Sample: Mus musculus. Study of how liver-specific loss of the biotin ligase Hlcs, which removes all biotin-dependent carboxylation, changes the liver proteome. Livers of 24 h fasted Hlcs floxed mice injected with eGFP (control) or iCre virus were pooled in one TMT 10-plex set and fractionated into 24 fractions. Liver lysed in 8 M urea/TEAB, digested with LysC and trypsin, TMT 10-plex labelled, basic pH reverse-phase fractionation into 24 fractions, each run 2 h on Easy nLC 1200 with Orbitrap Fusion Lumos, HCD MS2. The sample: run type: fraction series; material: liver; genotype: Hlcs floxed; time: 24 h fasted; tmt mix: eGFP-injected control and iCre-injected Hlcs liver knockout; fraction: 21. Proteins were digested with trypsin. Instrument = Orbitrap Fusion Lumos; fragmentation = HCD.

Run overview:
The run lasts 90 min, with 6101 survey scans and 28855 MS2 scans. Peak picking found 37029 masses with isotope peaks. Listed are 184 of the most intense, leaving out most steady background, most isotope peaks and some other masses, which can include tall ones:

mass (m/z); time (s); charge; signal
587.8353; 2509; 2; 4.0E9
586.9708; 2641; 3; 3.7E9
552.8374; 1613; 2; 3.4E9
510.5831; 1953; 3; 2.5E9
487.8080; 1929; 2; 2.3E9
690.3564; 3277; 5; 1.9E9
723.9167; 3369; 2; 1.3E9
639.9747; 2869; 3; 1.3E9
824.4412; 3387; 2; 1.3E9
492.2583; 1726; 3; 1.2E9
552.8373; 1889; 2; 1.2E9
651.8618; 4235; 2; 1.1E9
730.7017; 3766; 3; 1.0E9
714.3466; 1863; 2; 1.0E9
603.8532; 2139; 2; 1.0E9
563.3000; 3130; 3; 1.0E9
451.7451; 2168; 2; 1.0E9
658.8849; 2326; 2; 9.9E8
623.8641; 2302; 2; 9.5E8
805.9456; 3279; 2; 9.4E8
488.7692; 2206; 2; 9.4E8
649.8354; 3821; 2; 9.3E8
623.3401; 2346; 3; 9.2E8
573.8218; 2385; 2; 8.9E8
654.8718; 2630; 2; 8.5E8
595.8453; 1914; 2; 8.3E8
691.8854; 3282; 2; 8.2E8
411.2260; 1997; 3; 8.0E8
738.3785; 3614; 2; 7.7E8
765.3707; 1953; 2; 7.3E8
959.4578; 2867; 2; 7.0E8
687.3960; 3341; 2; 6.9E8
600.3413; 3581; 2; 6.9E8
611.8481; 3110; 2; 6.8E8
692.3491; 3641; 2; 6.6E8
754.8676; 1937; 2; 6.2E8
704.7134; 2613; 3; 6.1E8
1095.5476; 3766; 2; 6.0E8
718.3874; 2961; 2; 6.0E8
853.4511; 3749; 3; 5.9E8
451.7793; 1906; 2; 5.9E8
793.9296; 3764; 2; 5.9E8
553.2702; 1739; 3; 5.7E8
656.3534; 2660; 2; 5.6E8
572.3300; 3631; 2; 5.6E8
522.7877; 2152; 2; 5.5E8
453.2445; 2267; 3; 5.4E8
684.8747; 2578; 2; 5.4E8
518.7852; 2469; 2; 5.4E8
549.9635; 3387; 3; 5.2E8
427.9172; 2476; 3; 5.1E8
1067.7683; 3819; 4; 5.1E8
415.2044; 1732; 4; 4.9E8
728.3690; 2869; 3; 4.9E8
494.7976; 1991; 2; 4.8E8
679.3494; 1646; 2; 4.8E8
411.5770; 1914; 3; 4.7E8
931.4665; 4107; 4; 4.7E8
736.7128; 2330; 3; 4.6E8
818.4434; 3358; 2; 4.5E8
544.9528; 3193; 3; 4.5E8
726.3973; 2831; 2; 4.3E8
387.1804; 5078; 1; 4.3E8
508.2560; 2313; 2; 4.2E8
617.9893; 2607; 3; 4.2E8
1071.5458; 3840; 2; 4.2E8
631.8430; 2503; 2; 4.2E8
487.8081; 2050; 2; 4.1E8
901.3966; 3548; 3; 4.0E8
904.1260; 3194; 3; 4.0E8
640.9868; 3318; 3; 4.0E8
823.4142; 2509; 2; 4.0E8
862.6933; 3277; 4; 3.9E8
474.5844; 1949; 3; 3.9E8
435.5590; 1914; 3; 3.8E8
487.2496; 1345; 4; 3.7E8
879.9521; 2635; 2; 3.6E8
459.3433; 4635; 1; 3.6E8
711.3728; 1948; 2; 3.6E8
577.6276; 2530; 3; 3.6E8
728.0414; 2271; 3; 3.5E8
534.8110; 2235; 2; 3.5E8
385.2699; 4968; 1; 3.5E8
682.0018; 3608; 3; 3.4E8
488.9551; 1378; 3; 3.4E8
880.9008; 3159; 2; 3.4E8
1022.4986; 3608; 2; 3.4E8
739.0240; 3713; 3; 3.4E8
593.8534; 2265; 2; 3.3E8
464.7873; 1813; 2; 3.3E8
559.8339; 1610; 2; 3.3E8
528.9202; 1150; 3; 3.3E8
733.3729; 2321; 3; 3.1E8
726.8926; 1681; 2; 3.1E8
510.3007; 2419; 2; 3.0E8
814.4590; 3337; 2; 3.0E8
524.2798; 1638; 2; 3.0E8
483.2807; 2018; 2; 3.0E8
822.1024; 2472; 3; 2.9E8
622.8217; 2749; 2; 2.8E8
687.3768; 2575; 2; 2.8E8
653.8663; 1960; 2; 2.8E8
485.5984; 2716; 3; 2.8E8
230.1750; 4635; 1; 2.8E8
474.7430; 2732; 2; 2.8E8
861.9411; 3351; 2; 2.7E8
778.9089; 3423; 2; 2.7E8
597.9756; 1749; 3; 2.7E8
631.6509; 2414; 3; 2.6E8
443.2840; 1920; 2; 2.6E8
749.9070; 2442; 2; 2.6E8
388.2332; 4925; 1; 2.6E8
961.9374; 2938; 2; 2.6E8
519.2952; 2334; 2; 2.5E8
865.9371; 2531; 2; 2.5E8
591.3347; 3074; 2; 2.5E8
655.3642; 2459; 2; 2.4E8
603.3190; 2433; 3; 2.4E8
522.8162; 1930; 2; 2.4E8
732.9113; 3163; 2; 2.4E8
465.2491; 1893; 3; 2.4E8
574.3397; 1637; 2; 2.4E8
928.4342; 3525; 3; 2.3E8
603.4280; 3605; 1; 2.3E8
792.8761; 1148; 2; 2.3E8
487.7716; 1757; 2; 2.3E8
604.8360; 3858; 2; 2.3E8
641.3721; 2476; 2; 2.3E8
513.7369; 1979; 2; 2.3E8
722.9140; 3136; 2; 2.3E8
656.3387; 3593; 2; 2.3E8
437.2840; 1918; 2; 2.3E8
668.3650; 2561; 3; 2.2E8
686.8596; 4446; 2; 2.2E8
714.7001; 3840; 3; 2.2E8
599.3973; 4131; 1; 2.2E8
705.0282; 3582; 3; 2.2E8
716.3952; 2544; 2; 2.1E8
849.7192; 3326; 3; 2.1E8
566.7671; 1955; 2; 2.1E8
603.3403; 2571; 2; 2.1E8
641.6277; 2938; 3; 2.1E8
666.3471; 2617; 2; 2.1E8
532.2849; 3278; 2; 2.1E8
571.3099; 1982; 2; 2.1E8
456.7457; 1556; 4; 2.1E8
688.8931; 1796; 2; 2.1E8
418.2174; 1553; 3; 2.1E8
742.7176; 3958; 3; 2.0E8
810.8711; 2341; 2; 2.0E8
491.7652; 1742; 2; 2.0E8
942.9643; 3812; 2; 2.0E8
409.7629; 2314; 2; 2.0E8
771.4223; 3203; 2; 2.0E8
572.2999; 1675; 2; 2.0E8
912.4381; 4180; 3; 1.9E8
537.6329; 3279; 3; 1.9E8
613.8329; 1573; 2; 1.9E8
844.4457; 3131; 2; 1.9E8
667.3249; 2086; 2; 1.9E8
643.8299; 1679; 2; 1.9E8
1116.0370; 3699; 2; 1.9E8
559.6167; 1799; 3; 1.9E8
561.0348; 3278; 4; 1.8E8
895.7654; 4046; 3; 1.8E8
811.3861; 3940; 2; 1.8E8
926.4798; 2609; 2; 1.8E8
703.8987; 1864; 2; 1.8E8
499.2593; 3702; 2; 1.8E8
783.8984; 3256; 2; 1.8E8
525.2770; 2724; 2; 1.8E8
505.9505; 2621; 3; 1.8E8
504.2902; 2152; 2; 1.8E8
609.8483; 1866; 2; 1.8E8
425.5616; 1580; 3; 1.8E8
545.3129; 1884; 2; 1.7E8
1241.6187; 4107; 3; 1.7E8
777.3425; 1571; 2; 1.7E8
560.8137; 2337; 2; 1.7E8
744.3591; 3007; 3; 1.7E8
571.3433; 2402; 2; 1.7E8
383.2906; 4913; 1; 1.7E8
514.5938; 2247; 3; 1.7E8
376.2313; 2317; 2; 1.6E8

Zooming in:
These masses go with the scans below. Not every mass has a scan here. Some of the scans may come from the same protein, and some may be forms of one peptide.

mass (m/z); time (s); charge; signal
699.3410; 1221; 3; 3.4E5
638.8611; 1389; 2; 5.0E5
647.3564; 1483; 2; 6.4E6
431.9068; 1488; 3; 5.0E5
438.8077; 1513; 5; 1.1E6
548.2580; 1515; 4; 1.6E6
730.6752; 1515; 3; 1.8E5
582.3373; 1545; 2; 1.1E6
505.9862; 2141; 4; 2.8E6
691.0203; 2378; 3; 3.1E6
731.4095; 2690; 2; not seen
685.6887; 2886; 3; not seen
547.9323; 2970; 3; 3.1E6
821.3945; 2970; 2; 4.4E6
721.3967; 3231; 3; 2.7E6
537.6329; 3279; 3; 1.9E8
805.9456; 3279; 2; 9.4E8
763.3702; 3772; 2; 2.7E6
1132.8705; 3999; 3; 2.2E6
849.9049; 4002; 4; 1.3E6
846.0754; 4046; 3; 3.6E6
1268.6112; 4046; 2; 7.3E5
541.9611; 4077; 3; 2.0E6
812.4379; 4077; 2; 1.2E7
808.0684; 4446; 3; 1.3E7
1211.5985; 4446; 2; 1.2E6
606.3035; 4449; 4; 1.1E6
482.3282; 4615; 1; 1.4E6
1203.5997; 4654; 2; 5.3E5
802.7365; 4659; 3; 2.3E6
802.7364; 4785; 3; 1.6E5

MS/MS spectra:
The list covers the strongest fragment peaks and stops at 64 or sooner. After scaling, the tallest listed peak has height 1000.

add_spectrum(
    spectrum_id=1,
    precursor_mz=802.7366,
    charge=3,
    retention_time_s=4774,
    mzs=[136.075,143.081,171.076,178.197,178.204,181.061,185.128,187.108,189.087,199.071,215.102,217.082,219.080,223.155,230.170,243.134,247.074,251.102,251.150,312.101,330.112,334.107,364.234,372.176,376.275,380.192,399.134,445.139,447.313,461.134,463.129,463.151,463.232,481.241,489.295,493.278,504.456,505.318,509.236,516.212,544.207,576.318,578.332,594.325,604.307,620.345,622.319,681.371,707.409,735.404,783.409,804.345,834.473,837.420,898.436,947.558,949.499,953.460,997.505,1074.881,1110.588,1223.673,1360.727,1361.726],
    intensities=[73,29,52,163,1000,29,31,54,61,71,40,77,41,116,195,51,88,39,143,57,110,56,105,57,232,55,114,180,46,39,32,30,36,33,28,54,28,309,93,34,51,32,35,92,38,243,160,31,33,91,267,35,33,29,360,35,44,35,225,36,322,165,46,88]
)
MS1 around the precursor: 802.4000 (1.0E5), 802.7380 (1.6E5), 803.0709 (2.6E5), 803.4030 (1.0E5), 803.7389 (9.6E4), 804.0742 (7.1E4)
Possible peptides:
1. ESMDVLEELHILVDYDEK(tmt), 99%
From: 4-hydroxyphenylpyruvate dioxygenase (Hpd, P49429)
Peak labels: 136.075 immonium Y, 187.108 int. DV-CO, 189.087 a2, 199.071 b2-H2O, 215.102 int. DV, 217.082 b2, 219.080 int. SM, 223.155 int. LH-CO, 230.170 intact tag, 243.134 int. LE, 247.074 int. MD, 251.150 int. LH, 330.112 b3-H2O, 334.107 int. SMD, 364.234 int. LHI, 372.176 int. LEE, 376.275 y1, 380.192 int. ELH, 445.139 b4-H2O, 463.151 b4, 493.278 int. ELHI, 505.318 y2, 509.236 int. EELH, 544.207 b5-H2O, 620.345 y3, 783.409 y4, 804.345 b7, 898.436 y5, 997.505 y6, 1110.588 y7, 1223.673 y8, 1360.727 y9

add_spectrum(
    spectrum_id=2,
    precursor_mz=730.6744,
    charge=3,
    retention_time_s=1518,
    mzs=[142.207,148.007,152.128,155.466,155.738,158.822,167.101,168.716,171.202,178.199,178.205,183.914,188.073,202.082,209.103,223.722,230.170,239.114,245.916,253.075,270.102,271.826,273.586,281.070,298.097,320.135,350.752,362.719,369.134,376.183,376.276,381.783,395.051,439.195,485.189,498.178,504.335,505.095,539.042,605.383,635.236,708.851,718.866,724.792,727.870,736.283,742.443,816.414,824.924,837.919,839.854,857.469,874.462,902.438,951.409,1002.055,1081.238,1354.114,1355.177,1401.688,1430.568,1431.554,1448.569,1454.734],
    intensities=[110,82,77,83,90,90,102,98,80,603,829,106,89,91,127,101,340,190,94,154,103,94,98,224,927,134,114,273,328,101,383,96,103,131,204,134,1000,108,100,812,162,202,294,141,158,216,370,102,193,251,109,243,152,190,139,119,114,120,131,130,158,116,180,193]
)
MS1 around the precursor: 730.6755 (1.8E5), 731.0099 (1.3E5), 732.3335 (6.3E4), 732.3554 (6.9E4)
Possible peptides:
1. C(cam)HAEHTPEEEIDHTGAK(tmt), 99%
From: Heat shock 70 kDa protein 4L (Hspa4l, P48722)
Peak labels: 209.103 int. HA, 230.170 intact tag, 239.114 int. HT, 270.102 a2, 298.097 b2, 362.719 y5-H2O++, 369.134 b3, 376.276 y1, 439.195 int. AEHT, 485.189 int. PEEE, 498.178 b4, 504.335 y3, 605.383 y4, 635.236 b5, 718.866 y11-H2O++, 724.792 b12++, 727.870 y11++, 736.283 b6, 742.443 y5, 837.919 y13-H2O++, 857.469 y6, 902.438 y14-H2O++, 1430.568 b12-H2O, 1448.569 b12, 1454.734 y11

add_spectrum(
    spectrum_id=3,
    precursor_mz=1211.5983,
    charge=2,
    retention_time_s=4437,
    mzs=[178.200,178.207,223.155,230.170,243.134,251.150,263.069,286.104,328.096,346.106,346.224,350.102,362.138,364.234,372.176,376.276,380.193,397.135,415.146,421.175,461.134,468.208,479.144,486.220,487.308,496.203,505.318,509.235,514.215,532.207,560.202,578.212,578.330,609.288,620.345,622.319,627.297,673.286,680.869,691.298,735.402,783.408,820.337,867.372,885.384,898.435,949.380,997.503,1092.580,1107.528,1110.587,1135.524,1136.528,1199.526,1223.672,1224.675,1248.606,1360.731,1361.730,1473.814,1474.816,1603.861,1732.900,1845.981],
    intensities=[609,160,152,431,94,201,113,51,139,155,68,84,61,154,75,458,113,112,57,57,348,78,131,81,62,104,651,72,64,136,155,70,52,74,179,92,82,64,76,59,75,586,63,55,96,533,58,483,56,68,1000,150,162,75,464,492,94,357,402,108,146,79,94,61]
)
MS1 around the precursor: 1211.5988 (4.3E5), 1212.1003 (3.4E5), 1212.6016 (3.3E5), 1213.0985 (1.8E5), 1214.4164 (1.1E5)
Relative to scan 1, the neutral mass is about 15.99 Da heavier. Shared peaks include scan 1's y2, y3, y4, y5, y6, y7, y8 and y9. Shifted by that mass: that scan's b4 to 479.144, b7 to 820.337.
Possible peptides:
1. ESM(ox)DVLEELHILVDYDEK(tmt), 99%
From: 4-hydroxyphenylpyruvate dioxygenase (Hpd, P49429)
Peak labels: 223.155 int. LH-CO, 230.170 intact tag, 243.134 int. LE, 251.150 int. LH, 263.069 int. M(ox)D, 346.106 b3-H2O, 350.102 int. SM(ox)D, 362.138 int. M(ox)DV, 364.234 int. LHI, 372.176 int. LEE, 376.276 y1, 380.193 int. ELH, 415.146 b4-CH4SO, 461.134 b4-H2O, 479.144 b4, 487.308 y2-H2O, 505.318 y2, 509.235 int. EELH, 514.215 b5-CH4SO, 560.202 b5-H2O, 578.212 b5, 620.345 y3, 627.297 b6-CH4SO, 673.286 b6-H2O, 680.869 y9++, 691.298 b6, 783.408 y4, 820.337 b7, 885.384 b8-CH4SO, 898.435 y5, 949.380 b8, 997.503 y6, 1092.580 y7-H2O, 1110.587 y7, 1135.524 b10-CH4SO, 1136.528 b10-CH4SO isotope, 1199.526 b10, 1223.672 y8, 1224.675 y8 isotope, 1248.606 b11-CH4SO, 1360.731 y9, 1361.730 y9 isotope, 1473.814 y10, 1474.816 y10 isotope

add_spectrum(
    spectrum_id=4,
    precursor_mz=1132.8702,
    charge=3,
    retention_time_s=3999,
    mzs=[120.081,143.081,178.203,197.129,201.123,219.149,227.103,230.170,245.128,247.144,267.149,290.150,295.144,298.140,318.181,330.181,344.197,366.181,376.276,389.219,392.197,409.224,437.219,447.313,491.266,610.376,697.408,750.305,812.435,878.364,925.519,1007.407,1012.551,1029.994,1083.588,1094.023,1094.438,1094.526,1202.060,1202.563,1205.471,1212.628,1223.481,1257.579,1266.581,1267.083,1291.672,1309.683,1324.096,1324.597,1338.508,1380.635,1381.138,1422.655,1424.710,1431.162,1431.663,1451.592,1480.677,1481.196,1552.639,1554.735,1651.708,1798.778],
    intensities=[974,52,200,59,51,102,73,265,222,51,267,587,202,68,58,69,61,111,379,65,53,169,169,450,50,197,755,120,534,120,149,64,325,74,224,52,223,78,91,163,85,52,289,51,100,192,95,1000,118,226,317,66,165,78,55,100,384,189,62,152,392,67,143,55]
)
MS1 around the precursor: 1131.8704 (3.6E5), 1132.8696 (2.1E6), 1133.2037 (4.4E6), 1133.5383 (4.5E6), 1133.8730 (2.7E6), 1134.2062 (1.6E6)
Possible peptides:
1. AAFFVTLDESEQGYREEDPEASIDSYAK(tmt), 99%
From: Carnitine O-palmitoyltransferase 1, liver isoform (Cpt1a, P97742)
Peak labels: 120.081 immonium F, 143.081 b2, 201.123 int. VT, 219.149 int. FV-CO, 227.103 int. PE, 230.170 intact tag, 247.144 int. FV, 267.149 int. FF-CO, 290.150 b3, 295.144 int. FF, 298.140 int. PEA, 366.181 int. AFF, 376.276 y1, 409.224 a4, 437.219 b4, 447.313 y2, 610.376 y3, 697.408 y4, 812.435 y5, 925.519 y6, 1012.551 y7, 1029.994 y16++, 1083.588 y8, 1094.023 y17++, 1094.526 y17++ isotope, 1202.060 y19++, 1202.563 y19++ isotope, 1212.628 y9, 1257.579 y20-H2O++, 1266.581 y20++, 1267.083 y20++ isotope, 1291.672 y10-H2O, 1309.683 y10, 1324.096 y21++, 1324.597 y21++ isotope, 1380.635 y22++, 1381.138 y22++ isotope, 1422.655 y23-NH3++, 1424.710 y11, 1431.162 y23++

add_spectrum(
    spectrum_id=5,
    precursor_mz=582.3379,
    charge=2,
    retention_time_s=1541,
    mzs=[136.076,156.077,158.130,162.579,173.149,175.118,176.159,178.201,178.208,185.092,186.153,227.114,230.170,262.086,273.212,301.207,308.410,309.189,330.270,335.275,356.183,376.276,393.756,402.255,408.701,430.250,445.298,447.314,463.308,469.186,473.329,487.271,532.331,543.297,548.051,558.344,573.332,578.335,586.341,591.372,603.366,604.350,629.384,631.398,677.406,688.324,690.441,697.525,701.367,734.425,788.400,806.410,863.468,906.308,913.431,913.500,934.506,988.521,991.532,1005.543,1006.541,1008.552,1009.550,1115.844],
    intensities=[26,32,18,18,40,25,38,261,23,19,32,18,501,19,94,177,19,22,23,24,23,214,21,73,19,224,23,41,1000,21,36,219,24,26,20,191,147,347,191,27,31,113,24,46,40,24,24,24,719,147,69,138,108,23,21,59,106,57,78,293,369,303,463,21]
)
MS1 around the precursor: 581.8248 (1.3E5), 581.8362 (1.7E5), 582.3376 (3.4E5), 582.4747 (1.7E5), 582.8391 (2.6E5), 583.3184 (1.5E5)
Possible peptides:
1. (tmt)-EGAVDSK(tmt), 25%
2. (tmt)-EAGVDSK(tmt), 10%
Two adjacent residues could be the other way round.
From: Centrosome-associated protein 350 (Cep350, E9Q309), if the peptide is right
Peak labels (first sequence): 230.170 intact tag, 376.276 y1, 445.298 y2-H2O, 463.308 y2, 487.271 b3, 558.344 a4, 573.332 parent-H2O++, 578.335 y3, 586.341 b4, 677.406 y4, 701.367 b5, 788.400 b6

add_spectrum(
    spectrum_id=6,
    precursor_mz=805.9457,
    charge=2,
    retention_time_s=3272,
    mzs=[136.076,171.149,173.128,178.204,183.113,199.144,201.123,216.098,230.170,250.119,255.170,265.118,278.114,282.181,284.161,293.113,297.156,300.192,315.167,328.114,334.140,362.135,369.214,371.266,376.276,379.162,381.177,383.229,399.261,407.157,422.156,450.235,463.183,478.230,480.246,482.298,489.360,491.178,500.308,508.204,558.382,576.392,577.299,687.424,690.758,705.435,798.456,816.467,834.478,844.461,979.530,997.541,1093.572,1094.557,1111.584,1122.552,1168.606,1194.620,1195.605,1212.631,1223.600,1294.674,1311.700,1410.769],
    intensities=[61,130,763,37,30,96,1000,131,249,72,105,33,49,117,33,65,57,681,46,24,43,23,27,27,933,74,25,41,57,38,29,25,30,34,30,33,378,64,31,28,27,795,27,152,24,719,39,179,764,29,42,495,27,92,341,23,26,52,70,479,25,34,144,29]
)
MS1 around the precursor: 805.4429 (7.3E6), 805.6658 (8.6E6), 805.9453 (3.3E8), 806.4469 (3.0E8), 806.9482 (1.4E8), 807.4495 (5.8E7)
Possible peptides:
1. SIVVTNYEESIK(tmt), 99%
From: 4-hydroxyphenylpyruvate dioxygenase (Hpd, P49429)
Peak labels: 136.076 immonium Y, 171.149 int. VV-CO, 173.128 a2, 183.113 b2-H2O, 199.144 int. VV, 201.123 b2, 216.098 int. TN, 230.170 intact tag, 250.119 int. NY-CO, 265.118 int. YE-CO, 278.114 int. NY, 282.181 b3-H2O, 293.113 int. YE, 297.156 int. VTN-H2O, 300.192 b3, 315.167 int. VTN, 371.266 a4, 376.276 y1, 379.162 int. TNY, 399.261 b4, 407.157 int. NYE, 422.156 int. YEE, 478.230 int. VTNY, 482.298 b5-H2O, 489.360 y2, 500.308 b5, 508.204 int. TNYE, 558.382 y3-H2O, 576.392 y3, 687.424 y4-H2O, 705.435 y4, 816.467 y5-H2O, 834.478 y5, 979.530 y6-H2O, 997.541 y6, 1093.572 y7-H2O, 1094.557 y7-NH3, 1111.584 y7, 1194.620 y8-H2O, 1195.605 y8-NH3, 1212.631 y8, 1294.674 y9-NH3, 1311.700 y9, 1410.769 y10

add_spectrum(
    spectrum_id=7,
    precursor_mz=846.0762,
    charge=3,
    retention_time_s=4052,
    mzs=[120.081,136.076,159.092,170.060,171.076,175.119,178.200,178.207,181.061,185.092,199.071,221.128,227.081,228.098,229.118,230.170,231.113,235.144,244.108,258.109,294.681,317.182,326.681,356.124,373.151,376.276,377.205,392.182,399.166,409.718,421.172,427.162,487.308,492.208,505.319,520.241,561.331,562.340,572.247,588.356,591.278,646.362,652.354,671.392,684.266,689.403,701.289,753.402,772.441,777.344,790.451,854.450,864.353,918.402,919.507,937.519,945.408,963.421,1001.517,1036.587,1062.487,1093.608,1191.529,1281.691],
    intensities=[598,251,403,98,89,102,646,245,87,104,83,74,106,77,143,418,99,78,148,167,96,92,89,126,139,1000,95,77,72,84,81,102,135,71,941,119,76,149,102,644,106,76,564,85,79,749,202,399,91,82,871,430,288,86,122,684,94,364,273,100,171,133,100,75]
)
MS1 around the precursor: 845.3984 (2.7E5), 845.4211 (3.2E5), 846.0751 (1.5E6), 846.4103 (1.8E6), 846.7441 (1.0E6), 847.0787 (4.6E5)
Possible peptides:
1. WGEAGAEYVVESTGVFTTM(ox)EK(tmt), 99%
From: Glyceraldehyde-3-phosphate dehydrogenase (Gapdh, P16858)
Peak labels: 120.081 immonium F, 136.076 immonium Y, 159.092 immonium W, 229.118 int. VE, 230.170 intact tag, 244.108 b2, 258.109 int. GEA, 294.681 y3-CH4SO++, 326.681 y3++, 373.151 b3, 376.276 y1, 377.205 y4++, 392.182 int. EYV, 421.172 int. GAEY, 487.308 y2-H2O, 505.319 y2, 572.247 b6, 588.356 y3-CH4SO, 652.354 y3, 689.403 y4-CH4SO, 701.289 b7, 753.402 y4, 790.451 y5-CH4SO, 854.450 y5, 864.353 b8, 937.519 y6-CH4SO, 945.408 b9-H2O, 963.421 b9, 1001.517 y6, 1036.587 y7-CH4SO, 1062.487 b10, 1093.608 y8-CH4SO, 1191.529 b11, 1281.691 y10-CH4SO

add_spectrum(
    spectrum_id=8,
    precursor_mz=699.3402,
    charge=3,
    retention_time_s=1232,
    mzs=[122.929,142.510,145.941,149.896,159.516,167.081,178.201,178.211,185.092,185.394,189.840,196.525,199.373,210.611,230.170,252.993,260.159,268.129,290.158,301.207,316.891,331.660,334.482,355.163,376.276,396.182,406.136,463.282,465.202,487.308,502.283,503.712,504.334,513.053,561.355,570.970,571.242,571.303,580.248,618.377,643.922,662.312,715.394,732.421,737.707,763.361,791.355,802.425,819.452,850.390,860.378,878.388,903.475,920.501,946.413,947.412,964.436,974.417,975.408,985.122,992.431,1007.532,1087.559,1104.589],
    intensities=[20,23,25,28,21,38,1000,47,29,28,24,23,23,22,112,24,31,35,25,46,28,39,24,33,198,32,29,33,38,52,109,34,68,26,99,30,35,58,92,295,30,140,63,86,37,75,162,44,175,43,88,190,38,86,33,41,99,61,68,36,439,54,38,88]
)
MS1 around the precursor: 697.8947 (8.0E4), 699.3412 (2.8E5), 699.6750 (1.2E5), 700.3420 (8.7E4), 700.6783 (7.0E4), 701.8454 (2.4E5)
Possible peptides:
1. (tmt)-ASNC(cam)ESNPSTSNGGQK(tmt), 99%
From: Mitochondrial protein C2orf69 homolog (Q9D9H8)
Peak labels: 167.081 int. PS-H2O, 185.092 int. PS, 230.170 intact tag, 301.207 b1, 376.276 y1, 487.308 y2-NH3, 502.283 b3, 504.334 y2, 561.355 y3, 618.377 y4, 662.312 b4, 715.394 y5-NH3, 732.421 y5, 763.361 a5, 791.355 b5, 802.425 y6-NH3, 819.452 y6, 850.390 a6, 860.378 b6-H2O, 878.388 b6, 903.475 y7-NH3, 920.501 y7, 964.436 a7, 974.417 b7-H2O, 975.408 b7-NH3, 992.431 b7, 1007.532 y8, 1087.559 y9-NH3, 1104.589 y9

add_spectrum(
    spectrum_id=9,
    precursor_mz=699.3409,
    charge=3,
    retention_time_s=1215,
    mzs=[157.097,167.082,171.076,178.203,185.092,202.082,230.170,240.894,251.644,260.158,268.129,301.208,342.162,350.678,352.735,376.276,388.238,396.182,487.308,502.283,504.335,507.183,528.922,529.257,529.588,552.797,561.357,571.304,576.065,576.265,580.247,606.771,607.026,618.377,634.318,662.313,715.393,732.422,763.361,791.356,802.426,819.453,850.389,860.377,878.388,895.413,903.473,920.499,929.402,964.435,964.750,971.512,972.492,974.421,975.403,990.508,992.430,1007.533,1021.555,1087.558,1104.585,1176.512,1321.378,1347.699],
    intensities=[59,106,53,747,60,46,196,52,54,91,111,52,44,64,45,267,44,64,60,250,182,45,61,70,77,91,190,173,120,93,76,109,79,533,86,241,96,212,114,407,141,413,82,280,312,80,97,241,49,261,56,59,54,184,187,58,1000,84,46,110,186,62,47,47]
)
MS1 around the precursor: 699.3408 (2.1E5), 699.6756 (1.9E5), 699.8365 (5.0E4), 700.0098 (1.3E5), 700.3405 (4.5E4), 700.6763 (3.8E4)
Same precursor as scan 8 and at about the same time. Recurring here: that scan's y2, y3, y4, y5, y6, y7, y8 and y9.
Possible peptides:
1. (tmt)-ASNC(cam)ESNPSTSNGGQK(tmt), 99%
From: Mitochondrial protein C2orf69 homolog (Q9D9H8)
Peak labels: 157.097 int. PS-CO, 167.082 int. PS-H2O, 185.092 int. PS, 202.082 int. SN, 230.170 intact tag, 301.208 b1, 376.276 y1, 388.238 b2, 487.308 y2-NH3, 502.283 b3, 504.335 y2, 552.797 y9++, 561.357 y3, 618.377 y4, 634.318 a4, 662.313 b4, 715.393 y5-NH3, 732.422 y5, 763.361 a5, 791.356 b5, 802.426 y6-NH3, 819.453 y6, 850.389 a6, 860.377 b6-H2O, 878.388 b6, 903.473 y7-NH3, 920.499 y7, 964.435 a7, 974.421 b7-H2O, 975.403 b7-NH3, 990.508 y8-NH3, 992.430 b7, 1007.533 y8, 1087.558 y9-NH3, 1104.585 y9, 1176.512 b9

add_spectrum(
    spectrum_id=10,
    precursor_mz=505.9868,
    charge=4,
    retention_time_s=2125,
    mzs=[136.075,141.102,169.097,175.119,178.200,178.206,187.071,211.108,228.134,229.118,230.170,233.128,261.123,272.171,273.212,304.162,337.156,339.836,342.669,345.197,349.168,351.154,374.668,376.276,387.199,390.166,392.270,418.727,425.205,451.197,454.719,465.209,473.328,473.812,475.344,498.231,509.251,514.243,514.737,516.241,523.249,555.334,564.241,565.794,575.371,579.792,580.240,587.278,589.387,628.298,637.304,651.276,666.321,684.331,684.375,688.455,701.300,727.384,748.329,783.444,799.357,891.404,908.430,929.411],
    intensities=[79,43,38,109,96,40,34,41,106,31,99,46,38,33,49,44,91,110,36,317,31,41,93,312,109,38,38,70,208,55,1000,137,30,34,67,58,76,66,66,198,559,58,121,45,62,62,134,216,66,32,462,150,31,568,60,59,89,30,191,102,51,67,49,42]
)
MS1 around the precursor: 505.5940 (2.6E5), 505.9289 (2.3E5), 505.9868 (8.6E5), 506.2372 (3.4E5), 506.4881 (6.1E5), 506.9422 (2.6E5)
Possible peptides:
1. (tmt)-DERYDHLDPAEM(ox)ER, 99%
From: Heat shock 70 kDa protein 4L (Hspa4l, P48722)
Peak labels: 136.075 immonium Y, 141.102 int. PA-CO, 169.097 int. PA, 175.119 y1, 229.118 int. LD, 230.170 intact tag, 304.162 y2, 342.669 y6-CH4SO++, 345.197 b1, 349.168 b6+++, 374.668 y6++, 387.199 y3-CH4SO, 425.205 b8+++, 451.197 y3, 454.719 b5++, 514.243 b6-H2O++, 514.737 b6-NH3++, 516.241 y4-CH4SO, 523.249 b6++, 564.241 int. ERYD, 579.792 b7++, 580.240 y4, 587.278 y5-CH4SO, 628.298 b8-H2O++, 637.304 b8++, 651.276 y5, 684.331 y6-CH4SO, 748.329 y6, 799.357 y7-CH4SO, 891.404 b5-NH3, 908.430 b5

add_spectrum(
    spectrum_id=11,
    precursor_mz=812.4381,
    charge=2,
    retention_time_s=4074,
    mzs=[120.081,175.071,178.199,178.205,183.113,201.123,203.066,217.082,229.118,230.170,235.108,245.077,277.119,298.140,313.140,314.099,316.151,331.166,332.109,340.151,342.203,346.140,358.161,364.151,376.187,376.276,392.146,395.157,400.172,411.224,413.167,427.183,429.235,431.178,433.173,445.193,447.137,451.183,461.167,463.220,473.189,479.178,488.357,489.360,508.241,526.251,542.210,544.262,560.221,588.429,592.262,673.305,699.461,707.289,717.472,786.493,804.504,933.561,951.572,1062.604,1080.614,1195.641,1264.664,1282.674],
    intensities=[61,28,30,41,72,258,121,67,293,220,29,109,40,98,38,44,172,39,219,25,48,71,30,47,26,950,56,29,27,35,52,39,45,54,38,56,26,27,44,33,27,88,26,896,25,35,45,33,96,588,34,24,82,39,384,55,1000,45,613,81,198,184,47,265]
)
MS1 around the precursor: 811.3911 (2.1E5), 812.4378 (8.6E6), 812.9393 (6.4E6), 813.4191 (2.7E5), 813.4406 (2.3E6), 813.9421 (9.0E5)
Possible peptides:
1. LDISDEFSEVIK(tmt), 99%
From: EH domain-containing protein 3 (Ehd3, Q9QXY6) (or a close relative)
Peak labels: 120.081 immonium F, 175.071 int. SD-CO, 201.123 a2, 203.066 int. SD, 217.082 int. SE, 229.118 b2, 230.170 intact tag, 235.108 int. FS, 245.077 int. DE, 277.119 int. EF, 298.140 int. DIS-H2O, 314.099 int. SDE-H2O, 316.151 int. DIS, 332.109 int. SDE, 342.203 b3, 346.140 int. EFS-H2O, 364.151 int. EFS, 376.276 y1, 392.146 int. DEF, 411.224 b4-H2O, 429.235 b4, 431.178 int. DISD, 445.193 int. ISDE, 463.220 int. FSEV, 479.178 int. SDEF, 489.360 y2, 526.251 b5-H2O, 544.262 b5, 588.429 y3, 673.305 b6, 699.461 y4-H2O, 717.472 y4, 786.493 y5-H2O, 804.504 y5, 933.561 y6-H2O, 951.572 y6, 1062.604 y7-H2O, 1080.614 y7, 1195.641 y8, 1264.664 y9-H2O, 1282.674 y9

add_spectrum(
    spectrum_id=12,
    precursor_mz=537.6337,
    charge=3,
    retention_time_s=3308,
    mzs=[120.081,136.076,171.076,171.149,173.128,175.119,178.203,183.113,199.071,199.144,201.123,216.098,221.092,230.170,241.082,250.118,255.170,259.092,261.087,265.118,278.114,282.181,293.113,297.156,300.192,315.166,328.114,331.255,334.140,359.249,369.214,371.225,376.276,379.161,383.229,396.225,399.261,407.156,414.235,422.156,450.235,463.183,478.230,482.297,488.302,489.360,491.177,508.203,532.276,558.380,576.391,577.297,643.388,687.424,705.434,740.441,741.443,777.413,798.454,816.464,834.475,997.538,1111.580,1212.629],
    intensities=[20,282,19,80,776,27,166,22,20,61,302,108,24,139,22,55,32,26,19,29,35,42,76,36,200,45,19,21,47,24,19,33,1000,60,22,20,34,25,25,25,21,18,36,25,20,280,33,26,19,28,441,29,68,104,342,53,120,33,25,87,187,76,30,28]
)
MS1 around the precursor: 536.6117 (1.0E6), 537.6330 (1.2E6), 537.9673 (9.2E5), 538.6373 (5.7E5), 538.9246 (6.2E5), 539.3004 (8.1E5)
The same neutral mass as scan 6, at another charge. Recurring here: scan 6's y1, y2, y3, y4, y5, y6, y7 and y8.
Possible peptides:
1. SIVVTNYEESIK(tmt), 99%
From: 4-hydroxyphenylpyruvate dioxygenase (Hpd, P49429)
Peak labels: 136.076 immonium Y, 171.149 int. VV-CO, 173.128 a2, 183.113 b2-H2O, 199.144 int. VV, 201.123 b2, 216.098 int. TN, 230.170 intact tag, 241.082 int. EE-H2O, 250.118 int. NY-CO, 259.092 int. EE, 265.118 int. YE-CO, 278.114 int. NY, 282.181 b3-H2O, 293.113 int. YE, 297.156 int. VTN-H2O, 300.192 b3, 315.166 int. VTN, 359.249 y1-NH3, 376.276 y1, 379.161 int. TNY, 399.261 b4, 407.156 int. NYE, 414.235 int. VVTN, 422.156 int. YEE, 478.230 int. VTNY, 482.297 b5-H2O, 489.360 y2, 508.203 int. TNYE, 558.380 y3-H2O, 576.391 y3, 687.424 y4-H2O, 705.434 y4, 777.413 b7, 816.464 y5-H2O, 834.475 y5, 997.538 y6, 1111.580 y7, 1212.629 y8

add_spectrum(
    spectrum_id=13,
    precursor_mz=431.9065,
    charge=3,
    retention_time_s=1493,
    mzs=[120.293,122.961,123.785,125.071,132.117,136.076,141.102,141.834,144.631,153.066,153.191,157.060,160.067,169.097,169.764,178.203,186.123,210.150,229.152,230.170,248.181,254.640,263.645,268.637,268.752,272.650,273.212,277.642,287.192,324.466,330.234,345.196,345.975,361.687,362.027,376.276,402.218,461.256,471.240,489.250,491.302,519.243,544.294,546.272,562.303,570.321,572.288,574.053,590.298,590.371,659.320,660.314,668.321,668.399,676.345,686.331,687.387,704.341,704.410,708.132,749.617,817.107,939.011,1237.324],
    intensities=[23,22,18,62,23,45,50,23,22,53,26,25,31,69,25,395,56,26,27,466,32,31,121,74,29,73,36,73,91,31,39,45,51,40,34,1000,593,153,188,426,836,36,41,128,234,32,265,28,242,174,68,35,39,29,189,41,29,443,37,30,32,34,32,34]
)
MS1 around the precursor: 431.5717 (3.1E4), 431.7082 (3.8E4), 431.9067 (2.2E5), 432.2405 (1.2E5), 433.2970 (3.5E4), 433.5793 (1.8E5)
Possible peptides:
1. (tmt)-GDSTNVDK(tmt), 99%
From: Pantothenate kinase 1 (Pank1, Q8K4K6)
Peak labels: 230.170 intact tag, 287.192 b1, 376.276 y1, 402.218 b2, 461.256 a3, 471.240 b3-H2O, 489.250 b3, 491.302 y2, 562.303 a4, 572.288 b4-H2O, 590.298 b4, 590.371 y3, 676.345 a5, 686.331 b5-H2O, 687.387 y4-NH3, 704.341 b5, 704.410 y4

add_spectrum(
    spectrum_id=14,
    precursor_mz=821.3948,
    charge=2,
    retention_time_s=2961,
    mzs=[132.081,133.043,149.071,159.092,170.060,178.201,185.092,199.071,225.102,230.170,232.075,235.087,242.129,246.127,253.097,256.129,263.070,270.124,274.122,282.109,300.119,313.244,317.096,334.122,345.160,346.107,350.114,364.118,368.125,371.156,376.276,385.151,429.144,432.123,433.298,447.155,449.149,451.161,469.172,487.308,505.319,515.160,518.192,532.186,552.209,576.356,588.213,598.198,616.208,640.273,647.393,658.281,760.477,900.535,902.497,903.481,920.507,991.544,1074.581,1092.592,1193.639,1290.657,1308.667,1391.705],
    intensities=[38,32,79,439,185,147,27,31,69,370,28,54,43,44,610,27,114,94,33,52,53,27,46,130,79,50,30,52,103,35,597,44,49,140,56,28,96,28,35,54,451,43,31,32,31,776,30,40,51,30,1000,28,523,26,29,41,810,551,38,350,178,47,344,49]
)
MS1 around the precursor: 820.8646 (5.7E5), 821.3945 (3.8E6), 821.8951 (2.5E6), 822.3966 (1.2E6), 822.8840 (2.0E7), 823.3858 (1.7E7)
Possible peptides:
1. WM(ox)DTTAC(cam)LAAEK(tmt), 99%
From: Acetyl-coenzyme A thioesterase (Acot12, Q9DBK0)
Peak labels: 133.043 immonium C(cam), 159.092 immonium W, 230.170 intact tag, 232.075 int. AC(cam), 246.127 int. C(cam)L-CO, 263.070 int. M(ox)D, 270.124 b2-CH4SO, 274.122 int. C(cam)L, 334.122 b2, 345.160 int. AC(cam)L, 346.107 int. M(ox)DT-H2O, 364.118 int. M(ox)DT, 376.276 y1, 385.151 b3-CH4SO, 449.149 b3, 487.308 y2-H2O, 505.319 y2, 532.186 b4-H2O, 576.356 y3, 647.393 y4, 658.281 b6-CH4SO, 760.477 y5, 902.497 y6-H2O, 903.481 y6-NH3, 920.507 y6, 991.544 y7, 1074.581 y8-H2O, 1092.592 y8, 1193.639 y9, 1290.657 y10-H2O, 1308.667 y10, 1391.705 y11-CH4SO

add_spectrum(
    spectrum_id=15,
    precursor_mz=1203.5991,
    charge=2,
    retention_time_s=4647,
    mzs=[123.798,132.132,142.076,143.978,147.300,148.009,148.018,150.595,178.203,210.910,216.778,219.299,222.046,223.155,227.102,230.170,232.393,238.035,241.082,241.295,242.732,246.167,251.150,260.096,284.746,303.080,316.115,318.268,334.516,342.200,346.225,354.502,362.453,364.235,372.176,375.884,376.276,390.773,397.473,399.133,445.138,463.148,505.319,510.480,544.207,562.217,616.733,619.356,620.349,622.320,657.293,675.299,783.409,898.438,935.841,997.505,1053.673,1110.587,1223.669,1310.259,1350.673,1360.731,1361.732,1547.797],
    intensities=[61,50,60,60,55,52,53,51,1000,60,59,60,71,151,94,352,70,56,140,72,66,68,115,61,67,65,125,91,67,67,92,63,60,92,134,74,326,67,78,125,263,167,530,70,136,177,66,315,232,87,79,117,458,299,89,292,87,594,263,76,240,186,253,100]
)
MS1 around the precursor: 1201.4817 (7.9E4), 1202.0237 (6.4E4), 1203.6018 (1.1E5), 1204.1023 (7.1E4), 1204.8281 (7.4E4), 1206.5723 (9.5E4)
Same neutral mass as scan 1, in a different charge state, but 2 min earlier. Recurring here: scan 1's y2, y3, y4, y5, y6, y7, y8 and y9.
Possible peptides:
1. ESMDVLEELHILVDYDEK(tmt), 99%
From: 4-hydroxyphenylpyruvate dioxygenase (Hpd, P49429)
Peak labels: 223.155 int. LH-CO, 230.170 intact tag, 251.150 int. LH, 342.200 int. VLE, 364.235 int. LHI, 372.176 int. LEE, 376.276 y1, 445.138 b4-H2O, 463.148 b4, 505.319 y2, 544.207 b5-H2O, 562.217 b5, 620.349 y3, 657.293 b6-H2O, 675.299 b6, 783.409 y4, 898.438 y5, 997.505 y6, 1110.587 y7, 1223.669 y8, 1360.731 y9, 1361.732 y9 isotope

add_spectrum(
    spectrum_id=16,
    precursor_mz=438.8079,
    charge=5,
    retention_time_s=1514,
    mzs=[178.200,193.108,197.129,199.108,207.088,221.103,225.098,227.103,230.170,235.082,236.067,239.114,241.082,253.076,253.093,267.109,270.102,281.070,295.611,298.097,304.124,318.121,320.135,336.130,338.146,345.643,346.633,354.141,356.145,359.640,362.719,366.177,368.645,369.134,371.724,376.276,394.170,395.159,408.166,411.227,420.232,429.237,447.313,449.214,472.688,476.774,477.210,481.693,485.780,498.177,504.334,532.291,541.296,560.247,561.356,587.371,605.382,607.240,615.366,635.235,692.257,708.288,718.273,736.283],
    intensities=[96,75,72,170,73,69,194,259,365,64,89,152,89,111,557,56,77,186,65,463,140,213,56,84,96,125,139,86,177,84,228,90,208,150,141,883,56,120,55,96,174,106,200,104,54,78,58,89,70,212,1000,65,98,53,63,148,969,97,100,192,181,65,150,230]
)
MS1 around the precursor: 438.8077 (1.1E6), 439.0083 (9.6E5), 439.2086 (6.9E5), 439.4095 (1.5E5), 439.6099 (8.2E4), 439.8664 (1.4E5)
Same neutral mass as scan 2, in a different charge state and at about the same time. Shared peaks include that scan's b2, b3, b4, b5, b6, y1, y3 and y4.
Possible peptides:
1. C(cam)HAEHTPEEEIDHTGAK(tmt), 99%
From: Heat shock 70 kDa protein 4L (Hspa4l, P48722)
Peak labels: 199.108 int. TP, 221.103 int. HT-H2O, 225.098 int. DH-CO, 227.103 int. PE, 230.170 intact tag, 239.114 int. HT, 253.093 int. DH, 267.109 int. EH, 270.102 a2, 298.097 b2, 318.121 b5++, 320.135 int. HAE-H2O, 336.130 int. DHT-H2O, 338.146 int. HAE, 354.141 int. DHT, 356.145 int. PEE, 359.640 b6-H2O++, 362.719 y5-H2O++, 366.177 int. IDH, 368.645 b6++, 369.134 b3, 371.724 y5++, 376.276 y1, 408.166 b7-H2O++, 420.232 y6-H2O++, 429.237 y6++, 447.313 y2, 472.688 b8-H2O++, 476.774 y7-H2O++, 481.693 b8++, 485.780 y7++, 498.177 b4, 504.334 y3, 541.296 y8-H2O++, 587.371 y4-H2O, 605.382 y4, 607.240 a5, 635.235 b5, 708.288 a6, 718.273 b6-H2O, 736.283 b6

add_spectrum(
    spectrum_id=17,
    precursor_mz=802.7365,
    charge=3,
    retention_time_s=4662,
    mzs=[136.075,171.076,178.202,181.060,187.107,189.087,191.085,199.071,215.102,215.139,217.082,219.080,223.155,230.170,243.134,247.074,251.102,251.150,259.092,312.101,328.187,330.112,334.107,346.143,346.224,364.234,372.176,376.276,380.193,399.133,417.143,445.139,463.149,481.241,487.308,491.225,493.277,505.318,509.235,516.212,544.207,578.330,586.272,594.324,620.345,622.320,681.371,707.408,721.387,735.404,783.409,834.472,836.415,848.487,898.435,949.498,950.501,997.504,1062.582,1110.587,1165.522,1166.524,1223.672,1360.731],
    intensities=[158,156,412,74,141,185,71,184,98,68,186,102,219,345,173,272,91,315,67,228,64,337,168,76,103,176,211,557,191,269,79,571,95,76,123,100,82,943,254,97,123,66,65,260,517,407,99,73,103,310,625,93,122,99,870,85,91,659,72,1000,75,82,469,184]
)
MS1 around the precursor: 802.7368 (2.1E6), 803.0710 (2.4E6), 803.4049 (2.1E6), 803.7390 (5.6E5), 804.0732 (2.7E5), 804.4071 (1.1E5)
The same precursor as scan 1, but 2 min earlier. Recurring here: that scan's y2, y3, y4, y5, y6, y7, y8 and y9.
Possible peptides:
1. ESMDVLEELHILVDYDEK(tmt), 99%
From: 4-hydroxyphenylpyruvate dioxygenase (Hpd, P49429)
Peak labels: 136.075 immonium Y, 187.107 int. DV-CO, 189.087 a2, 191.085 int. SM-CO, 199.071 b2-H2O, 215.102 int. DV, 215.139 int. LE-CO, 217.082 b2, 219.080 int. SM, 223.155 int. LH-CO, 230.170 intact tag, 243.134 int. LE, 247.074 int. MD, 251.150 int. LH, 259.092 int. EE, 328.187 int. DVL, 330.112 b3-H2O, 334.107 int. SMD, 346.143 int. MDV, 364.234 int. LHI, 372.176 int. LEE, 376.276 y1, 380.193 int. ELH, 445.139 b4-H2O, 463.149 b4, 487.308 y2-H2O, 493.277 int. ELHI, 505.318 y2, 509.235 int. EELH, 544.207 b5-H2O, 620.345 y3, 783.409 y4, 898.435 y5, 997.504 y6, 1110.587 y7, 1165.522 b10-H2O, 1166.524 b10-H2O isotope, 1223.672 y8, 1360.731 y9

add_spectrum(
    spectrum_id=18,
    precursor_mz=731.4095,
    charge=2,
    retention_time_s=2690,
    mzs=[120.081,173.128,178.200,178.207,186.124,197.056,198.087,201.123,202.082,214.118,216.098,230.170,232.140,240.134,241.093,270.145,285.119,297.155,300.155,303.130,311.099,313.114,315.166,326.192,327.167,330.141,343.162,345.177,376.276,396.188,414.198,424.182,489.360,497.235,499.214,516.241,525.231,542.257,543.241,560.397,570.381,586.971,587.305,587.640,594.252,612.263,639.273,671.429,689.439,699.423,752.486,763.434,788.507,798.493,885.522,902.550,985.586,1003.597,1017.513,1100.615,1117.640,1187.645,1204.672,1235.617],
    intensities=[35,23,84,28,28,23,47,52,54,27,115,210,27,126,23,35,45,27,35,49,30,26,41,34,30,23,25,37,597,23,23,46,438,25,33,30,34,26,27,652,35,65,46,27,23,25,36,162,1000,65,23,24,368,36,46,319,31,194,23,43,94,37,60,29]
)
Possible peptides:
1. GSLSNTNVEALK(tmt), 99%
From: Acetyl-coenzyme A thioesterase (Acot12, Q9DBK0)
Peak labels: 173.128 int. SL-CO, 186.124 int. NV-CO, 198.087 int. NT-H2O, 201.123 int. SL, 202.082 int. SN, 214.118 int. NV, 216.098 int. NT, 230.170 intact tag, 240.134 b3-H2O, 285.119 int. SNT-H2O, 297.155 int. LSN-H2O, 300.155 int. VEA, 303.130 int. SNT, 315.166 int. LSN, 327.167 b4-H2O, 330.141 int. NTN, 343.162 int. NVE, 345.177 b4, 376.276 y1, 414.198 int. NVEA, 489.360 y2, 542.257 b6-H2O, 543.241 b6-NH3, 560.397 y3, 671.429 y4-H2O, 689.439 y4, 788.507 y5, 885.522 y6-NH3, 902.550 y6, 985.586 y7-H2O, 1003.597 y7, 1100.615 y8-NH3, 1117.640 y8, 1187.645 y9-NH3, 1204.672 y9

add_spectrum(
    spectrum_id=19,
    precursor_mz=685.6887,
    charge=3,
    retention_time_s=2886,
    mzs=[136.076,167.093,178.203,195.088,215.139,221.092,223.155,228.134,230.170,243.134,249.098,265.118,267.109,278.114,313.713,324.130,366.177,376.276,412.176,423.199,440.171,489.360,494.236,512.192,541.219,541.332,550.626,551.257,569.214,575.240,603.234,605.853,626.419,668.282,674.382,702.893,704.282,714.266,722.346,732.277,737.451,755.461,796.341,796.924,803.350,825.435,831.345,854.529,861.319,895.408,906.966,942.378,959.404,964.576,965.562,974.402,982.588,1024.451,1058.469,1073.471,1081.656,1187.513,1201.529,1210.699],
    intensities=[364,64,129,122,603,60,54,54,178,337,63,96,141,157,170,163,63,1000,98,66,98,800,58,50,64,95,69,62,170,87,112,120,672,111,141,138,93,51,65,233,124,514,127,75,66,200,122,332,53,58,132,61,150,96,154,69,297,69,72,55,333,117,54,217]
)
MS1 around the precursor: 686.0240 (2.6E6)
Possible peptides:
1. LEYGGMGHEVQVEHIK(tmt), 99%
From: Carboxymethylenebutenolidase homolog (Cmbl, Q8R1G2)
Peak labels: 136.076 immonium Y, 167.093 int. GH-CO, 195.088 int. GH, 215.139 a2, 221.092 int. YG, 228.134 int. VQ, 230.170 intact tag, 243.134 b2, 249.098 int. HE-H2O, 267.109 int. HE, 278.114 int. YGG, 313.713 y3++, 324.130 int. GHE, 366.177 int. HEV, 376.276 y1, 423.199 int. GHEV, 489.360 y2, 494.236 int. HEVQ, 541.332 y7++, 550.626 y13+++, 605.853 y8++, 626.419 y3, 674.382 y9++, 702.893 y10++, 737.451 y4-H2O, 755.461 y4, 796.924 y12++, 825.435 y13++, 854.529 y5, 906.966 y14++, 964.576 y6-H2O, 965.562 y6-NH3, 974.402 b9, 982.588 y6, 1073.471 b10, 1081.656 y7, 1201.529 b11, 1210.699 y8

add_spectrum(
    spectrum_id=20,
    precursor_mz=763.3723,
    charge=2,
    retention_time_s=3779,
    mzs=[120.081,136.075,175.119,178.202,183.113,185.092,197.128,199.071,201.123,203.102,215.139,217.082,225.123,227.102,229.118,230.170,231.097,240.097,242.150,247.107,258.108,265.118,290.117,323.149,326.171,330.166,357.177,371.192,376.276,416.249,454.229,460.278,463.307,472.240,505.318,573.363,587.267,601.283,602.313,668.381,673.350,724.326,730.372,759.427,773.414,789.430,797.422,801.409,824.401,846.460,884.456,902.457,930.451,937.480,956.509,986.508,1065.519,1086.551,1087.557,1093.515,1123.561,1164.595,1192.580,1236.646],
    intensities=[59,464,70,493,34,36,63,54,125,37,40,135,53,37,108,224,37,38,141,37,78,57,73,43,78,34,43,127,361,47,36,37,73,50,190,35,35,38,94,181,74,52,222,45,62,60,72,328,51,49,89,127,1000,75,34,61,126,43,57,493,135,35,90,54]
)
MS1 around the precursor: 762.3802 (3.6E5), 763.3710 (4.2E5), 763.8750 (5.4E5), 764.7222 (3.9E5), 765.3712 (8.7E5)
Possible peptides:
1. (tmt)-WGEAGAEYVVES, 99%
From: Glyceraldehyde-3-phosphate dehydrogenase (Gapdh, P16858)
Peak labels: 136.075 immonium Y, 217.082 y2-H2O, 230.170 intact tag, 240.097 int. GEA-H2O, 258.108 int. GEA, 416.249 b1, 602.313 b3, 673.350 b4, 730.372 b5, 773.414 a6, 801.409 b6, 902.457 a7, 930.451 b7, 1065.519 a8, 1093.515 b8, 1164.595 a9, 1192.580 b9

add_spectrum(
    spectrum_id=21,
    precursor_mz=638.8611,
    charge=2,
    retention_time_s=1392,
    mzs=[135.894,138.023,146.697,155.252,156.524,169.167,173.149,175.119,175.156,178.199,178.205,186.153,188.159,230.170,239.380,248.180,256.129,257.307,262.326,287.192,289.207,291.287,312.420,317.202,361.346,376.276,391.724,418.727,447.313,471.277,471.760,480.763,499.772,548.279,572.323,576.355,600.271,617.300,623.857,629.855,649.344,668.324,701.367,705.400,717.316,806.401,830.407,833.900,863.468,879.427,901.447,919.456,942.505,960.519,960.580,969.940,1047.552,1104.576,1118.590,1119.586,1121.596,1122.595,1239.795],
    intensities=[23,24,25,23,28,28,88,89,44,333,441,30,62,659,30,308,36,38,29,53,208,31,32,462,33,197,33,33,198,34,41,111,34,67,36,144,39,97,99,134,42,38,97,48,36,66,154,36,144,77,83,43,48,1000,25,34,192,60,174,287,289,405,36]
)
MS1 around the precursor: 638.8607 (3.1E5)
Possible peptides:
1. (tmt)-SPGTEEAK(tmt), 99%
From: [F-actin]-monooxygenase MICAL3 (Mical3, Q8CJ19) (or a close relative)
Peak labels: 230.170 intact tag, 256.129 int. PGT, 289.207 a1, 317.202 b1, 376.276 y1, 447.313 y2, 471.277 b3, 471.760 y7-H2O++, 480.763 y7++, 572.323 b4, 576.355 y3, 629.855 parent-H2O++, 701.367 b5, 705.400 y4, 830.407 b6, 863.468 y6, 901.447 b7, 942.505 y7-H2O, 960.519 y7

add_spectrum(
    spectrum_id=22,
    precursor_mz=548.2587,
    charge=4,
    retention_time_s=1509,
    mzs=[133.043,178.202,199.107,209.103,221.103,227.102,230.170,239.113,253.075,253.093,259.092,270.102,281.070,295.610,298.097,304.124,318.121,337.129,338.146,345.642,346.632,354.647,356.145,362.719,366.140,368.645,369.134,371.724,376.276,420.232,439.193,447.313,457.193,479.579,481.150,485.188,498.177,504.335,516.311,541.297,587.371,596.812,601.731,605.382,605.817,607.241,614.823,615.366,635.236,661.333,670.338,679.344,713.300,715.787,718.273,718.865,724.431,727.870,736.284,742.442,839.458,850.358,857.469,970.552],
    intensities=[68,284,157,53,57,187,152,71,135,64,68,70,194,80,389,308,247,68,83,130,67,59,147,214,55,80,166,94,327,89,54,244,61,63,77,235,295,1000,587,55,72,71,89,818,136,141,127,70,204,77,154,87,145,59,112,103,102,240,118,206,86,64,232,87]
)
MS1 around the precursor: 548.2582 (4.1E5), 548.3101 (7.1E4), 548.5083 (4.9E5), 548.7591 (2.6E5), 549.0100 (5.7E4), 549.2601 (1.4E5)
Same neutral mass as scan 16, in a different charge state and at about the same time. The peaks in common include scan 16's b5++, b6, b6++, y1, y2, y3, y4 and y5++.
Possible peptides:
1. C(cam)HAEHTPEEEIDHTGAK(tmt), 99%
From: Heat shock 70 kDa protein 4L (Hspa4l, P48722)
Peak labels: 133.043 a1, 199.107 int. TP, 209.103 int. HA, 221.103 int. HT-H2O, 227.102 int. PE, 230.170 intact tag, 239.113 int. HT, 253.093 int. DH, 259.092 int. EE, 270.102 a2, 298.097 b2, 318.121 b5++, 338.146 int. HAE, 356.145 int. PEE, 362.719 y5-H2O++, 368.645 b6++, 369.134 b3, 371.724 y5++, 376.276 y1, 420.232 y6-H2O++, 439.193 int. AEHT, 447.313 y2, 457.193 int. TPEE, 485.188 int. PEEE, 498.177 b4, 504.335 y3, 541.297 y8-H2O++, 587.371 y4-H2O, 601.731 b10-H2O++, 605.382 y4, 605.817 y9-H2O++, 607.241 a5, 614.823 y9++, 635.236 b5, 670.338 y10-H2O++, 679.344 y10++, 713.300 int. PEEEID, 715.787 b12-H2O++, 718.273 b6-H2O, 718.865 y11-H2O++, 724.431 y5-H2O, 727.870 y11++, 736.284 b6, 742.442 y5, 839.458 y6-H2O, 857.469 y6, 970.552 y7

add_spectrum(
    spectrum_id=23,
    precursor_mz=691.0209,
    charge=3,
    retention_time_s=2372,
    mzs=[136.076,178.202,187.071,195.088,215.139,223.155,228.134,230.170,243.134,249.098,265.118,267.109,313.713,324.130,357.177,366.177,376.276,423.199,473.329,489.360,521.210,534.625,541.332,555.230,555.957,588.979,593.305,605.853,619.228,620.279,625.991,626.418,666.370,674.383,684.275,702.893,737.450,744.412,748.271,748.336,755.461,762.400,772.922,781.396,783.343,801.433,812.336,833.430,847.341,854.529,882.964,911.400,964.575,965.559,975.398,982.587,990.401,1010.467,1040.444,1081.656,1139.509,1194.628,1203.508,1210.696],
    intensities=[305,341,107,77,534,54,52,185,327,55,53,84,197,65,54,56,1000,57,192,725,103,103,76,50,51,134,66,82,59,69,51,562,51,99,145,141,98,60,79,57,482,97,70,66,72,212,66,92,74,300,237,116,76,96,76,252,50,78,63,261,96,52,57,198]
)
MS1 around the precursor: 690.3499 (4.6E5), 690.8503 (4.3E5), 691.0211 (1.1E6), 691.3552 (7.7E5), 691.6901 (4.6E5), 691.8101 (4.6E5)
Against scan 19, the neutral mass is about 16.00 Da heavier. Recurring here: scan 19's y5, y6, y7, y7++, y8, y8++, y9++ and y10++. Moved by the same mass, divided by the ion's charge: that scan's b9 to 990.401, y13++ to 833.430, y13+++ to 555.957.
Possible peptides:
1. LEYGGM(ox)GHEVQVEHIK(tmt), 99%
From: Carboxymethylenebutenolidase homolog (Cmbl, Q8R1G2)
Peak labels: 136.076 immonium Y, 195.088 int. GH, 215.139 a2, 228.134 int. VQ, 230.170 intact tag, 243.134 b2, 249.098 int. HE-H2O, 267.109 int. HE, 313.713 y3++, 324.130 int. GHE, 357.177 int. EVQ, 366.177 int. HEV, 376.276 y1, 423.199 int. GHEV, 489.360 y2, 541.332 y7++, 555.957 y13+++, 605.853 y8++, 626.418 y3, 674.383 y9++, 702.893 y10++, 737.450 y4-H2O, 755.461 y4, 783.343 b14-NH3++, 801.433 y13-CH4SO++, 833.430 y13++, 854.529 y5, 964.575 y6-H2O, 965.559 y6-NH3, 982.587 y6, 990.401 b9, 1081.656 y7, 1210.696 y8

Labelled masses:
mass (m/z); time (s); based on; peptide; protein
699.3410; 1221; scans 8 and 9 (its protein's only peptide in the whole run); (tmt)-ASNC(cam)ESNPSTSNGGQK(tmt); Mitochondrial protein C2orf69 homolog (Q9D9H8) (rests on one peptide)
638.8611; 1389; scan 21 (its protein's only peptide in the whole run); (tmt)-SPGTEEAK(tmt); Mical3 (or a close relative) (rests on one peptide)
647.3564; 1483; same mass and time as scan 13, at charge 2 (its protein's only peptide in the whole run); (tmt)-GDSTNVDK(tmt); Pank1 (rests on one peptide)
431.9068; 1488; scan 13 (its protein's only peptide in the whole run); (tmt)-GDSTNVDK(tmt); Pank1 (rests on one peptide)
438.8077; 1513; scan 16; C(cam)HAEHTPEEEIDHTGAK(tmt); Hspa4l
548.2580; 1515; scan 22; C(cam)HAEHTPEEEIDHTGAK(tmt); Hspa4l
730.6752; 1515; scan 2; C(cam)HAEHTPEEEIDHTGAK(tmt); Hspa4l
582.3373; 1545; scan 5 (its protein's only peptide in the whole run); (tmt)-EGAVDSK(tmt) (only a guess); Cep350, if the peptide is right (rests on one peptide)
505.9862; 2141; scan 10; (tmt)-DERYDHLDPAEM(ox)ER; Hspa4l
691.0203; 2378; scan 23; LEYGGM(ox)GHEVQVEHIK(tmt); Cmbl
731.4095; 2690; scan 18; GSLSNTNVEALK(tmt); Acot12
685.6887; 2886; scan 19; LEYGGMGHEVQVEHIK(tmt); Cmbl
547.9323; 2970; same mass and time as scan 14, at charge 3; WM(ox)DTTAC(cam)LAAEK(tmt); Acot12
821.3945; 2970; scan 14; WM(ox)DTTAC(cam)LAAEK(tmt); Acot12
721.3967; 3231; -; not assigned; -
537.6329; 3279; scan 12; SIVVTNYEESIK(tmt); Hpd
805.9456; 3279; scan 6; SIVVTNYEESIK(tmt); Hpd
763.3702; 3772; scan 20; (tmt)-WGEAGAEYVVES; Gapdh
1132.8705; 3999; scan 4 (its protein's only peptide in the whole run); AAFFVTLDESEQGYREEDPEASIDSYAK(tmt); Cpt1a (rests on one peptide)
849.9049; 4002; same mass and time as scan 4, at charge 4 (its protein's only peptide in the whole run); AAFFVTLDESEQGYREEDPEASIDSYAK(tmt); Cpt1a (rests on one peptide)
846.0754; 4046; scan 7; WGEAGAEYVVESTGVFTTM(ox)EK(tmt); Gapdh
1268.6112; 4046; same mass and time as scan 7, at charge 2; WGEAGAEYVVESTGVFTTM(ox)EK(tmt); Gapdh
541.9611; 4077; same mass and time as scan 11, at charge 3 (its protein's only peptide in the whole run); LDISDEFSEVIK(tmt); Ehd3 (or a close relative) (rests on one peptide)
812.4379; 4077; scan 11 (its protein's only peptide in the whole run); LDISDEFSEVIK(tmt); Ehd3 (or a close relative) (rests on one peptide)
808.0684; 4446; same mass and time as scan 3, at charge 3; ESM(ox)DVLEELHILVDYDEK(tmt); Hpd
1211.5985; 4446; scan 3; ESM(ox)DVLEELHILVDYDEK(tmt); Hpd
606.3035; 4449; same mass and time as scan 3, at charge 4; ESM(ox)DVLEELHILVDYDEK(tmt); Hpd
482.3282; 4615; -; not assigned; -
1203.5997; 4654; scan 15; ESMDVLEELHILVDYDEK(tmt); Hpd
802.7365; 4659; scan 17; ESMDVLEELHILVDYDEK(tmt); Hpd
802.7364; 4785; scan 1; ESMDVLEELHILVDYDEK(tmt); Hpd

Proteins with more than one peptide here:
- Scans 1, 3, 6, 12, 15 and 17: 2 peptides of 4-hydroxyphenylpyruvate dioxygenase (Hpd, P49429). These scans cover residues 226-237 and 312-329 of its 393 residues.
- Scans 2, 10, 16 and 22: 2 peptides of Heat shock 70 kDa protein 4L (Hspa4l, P48722). These scans cover residues 540-556 and 723-736 of its 838 residues.
- Scans 7 and 20: 2 peptides of Glyceraldehyde-3-phosphate dehydrogenase (Gapdh, P16858). These scans cover residues 85-105 of its 333 residues.
- Scans 14 and 18: 2 peptides of Acetyl-coenzyme A thioesterase (Acot12, Q9DBK0). These scans cover residues 35-46 and 350-361 of its 556 residues.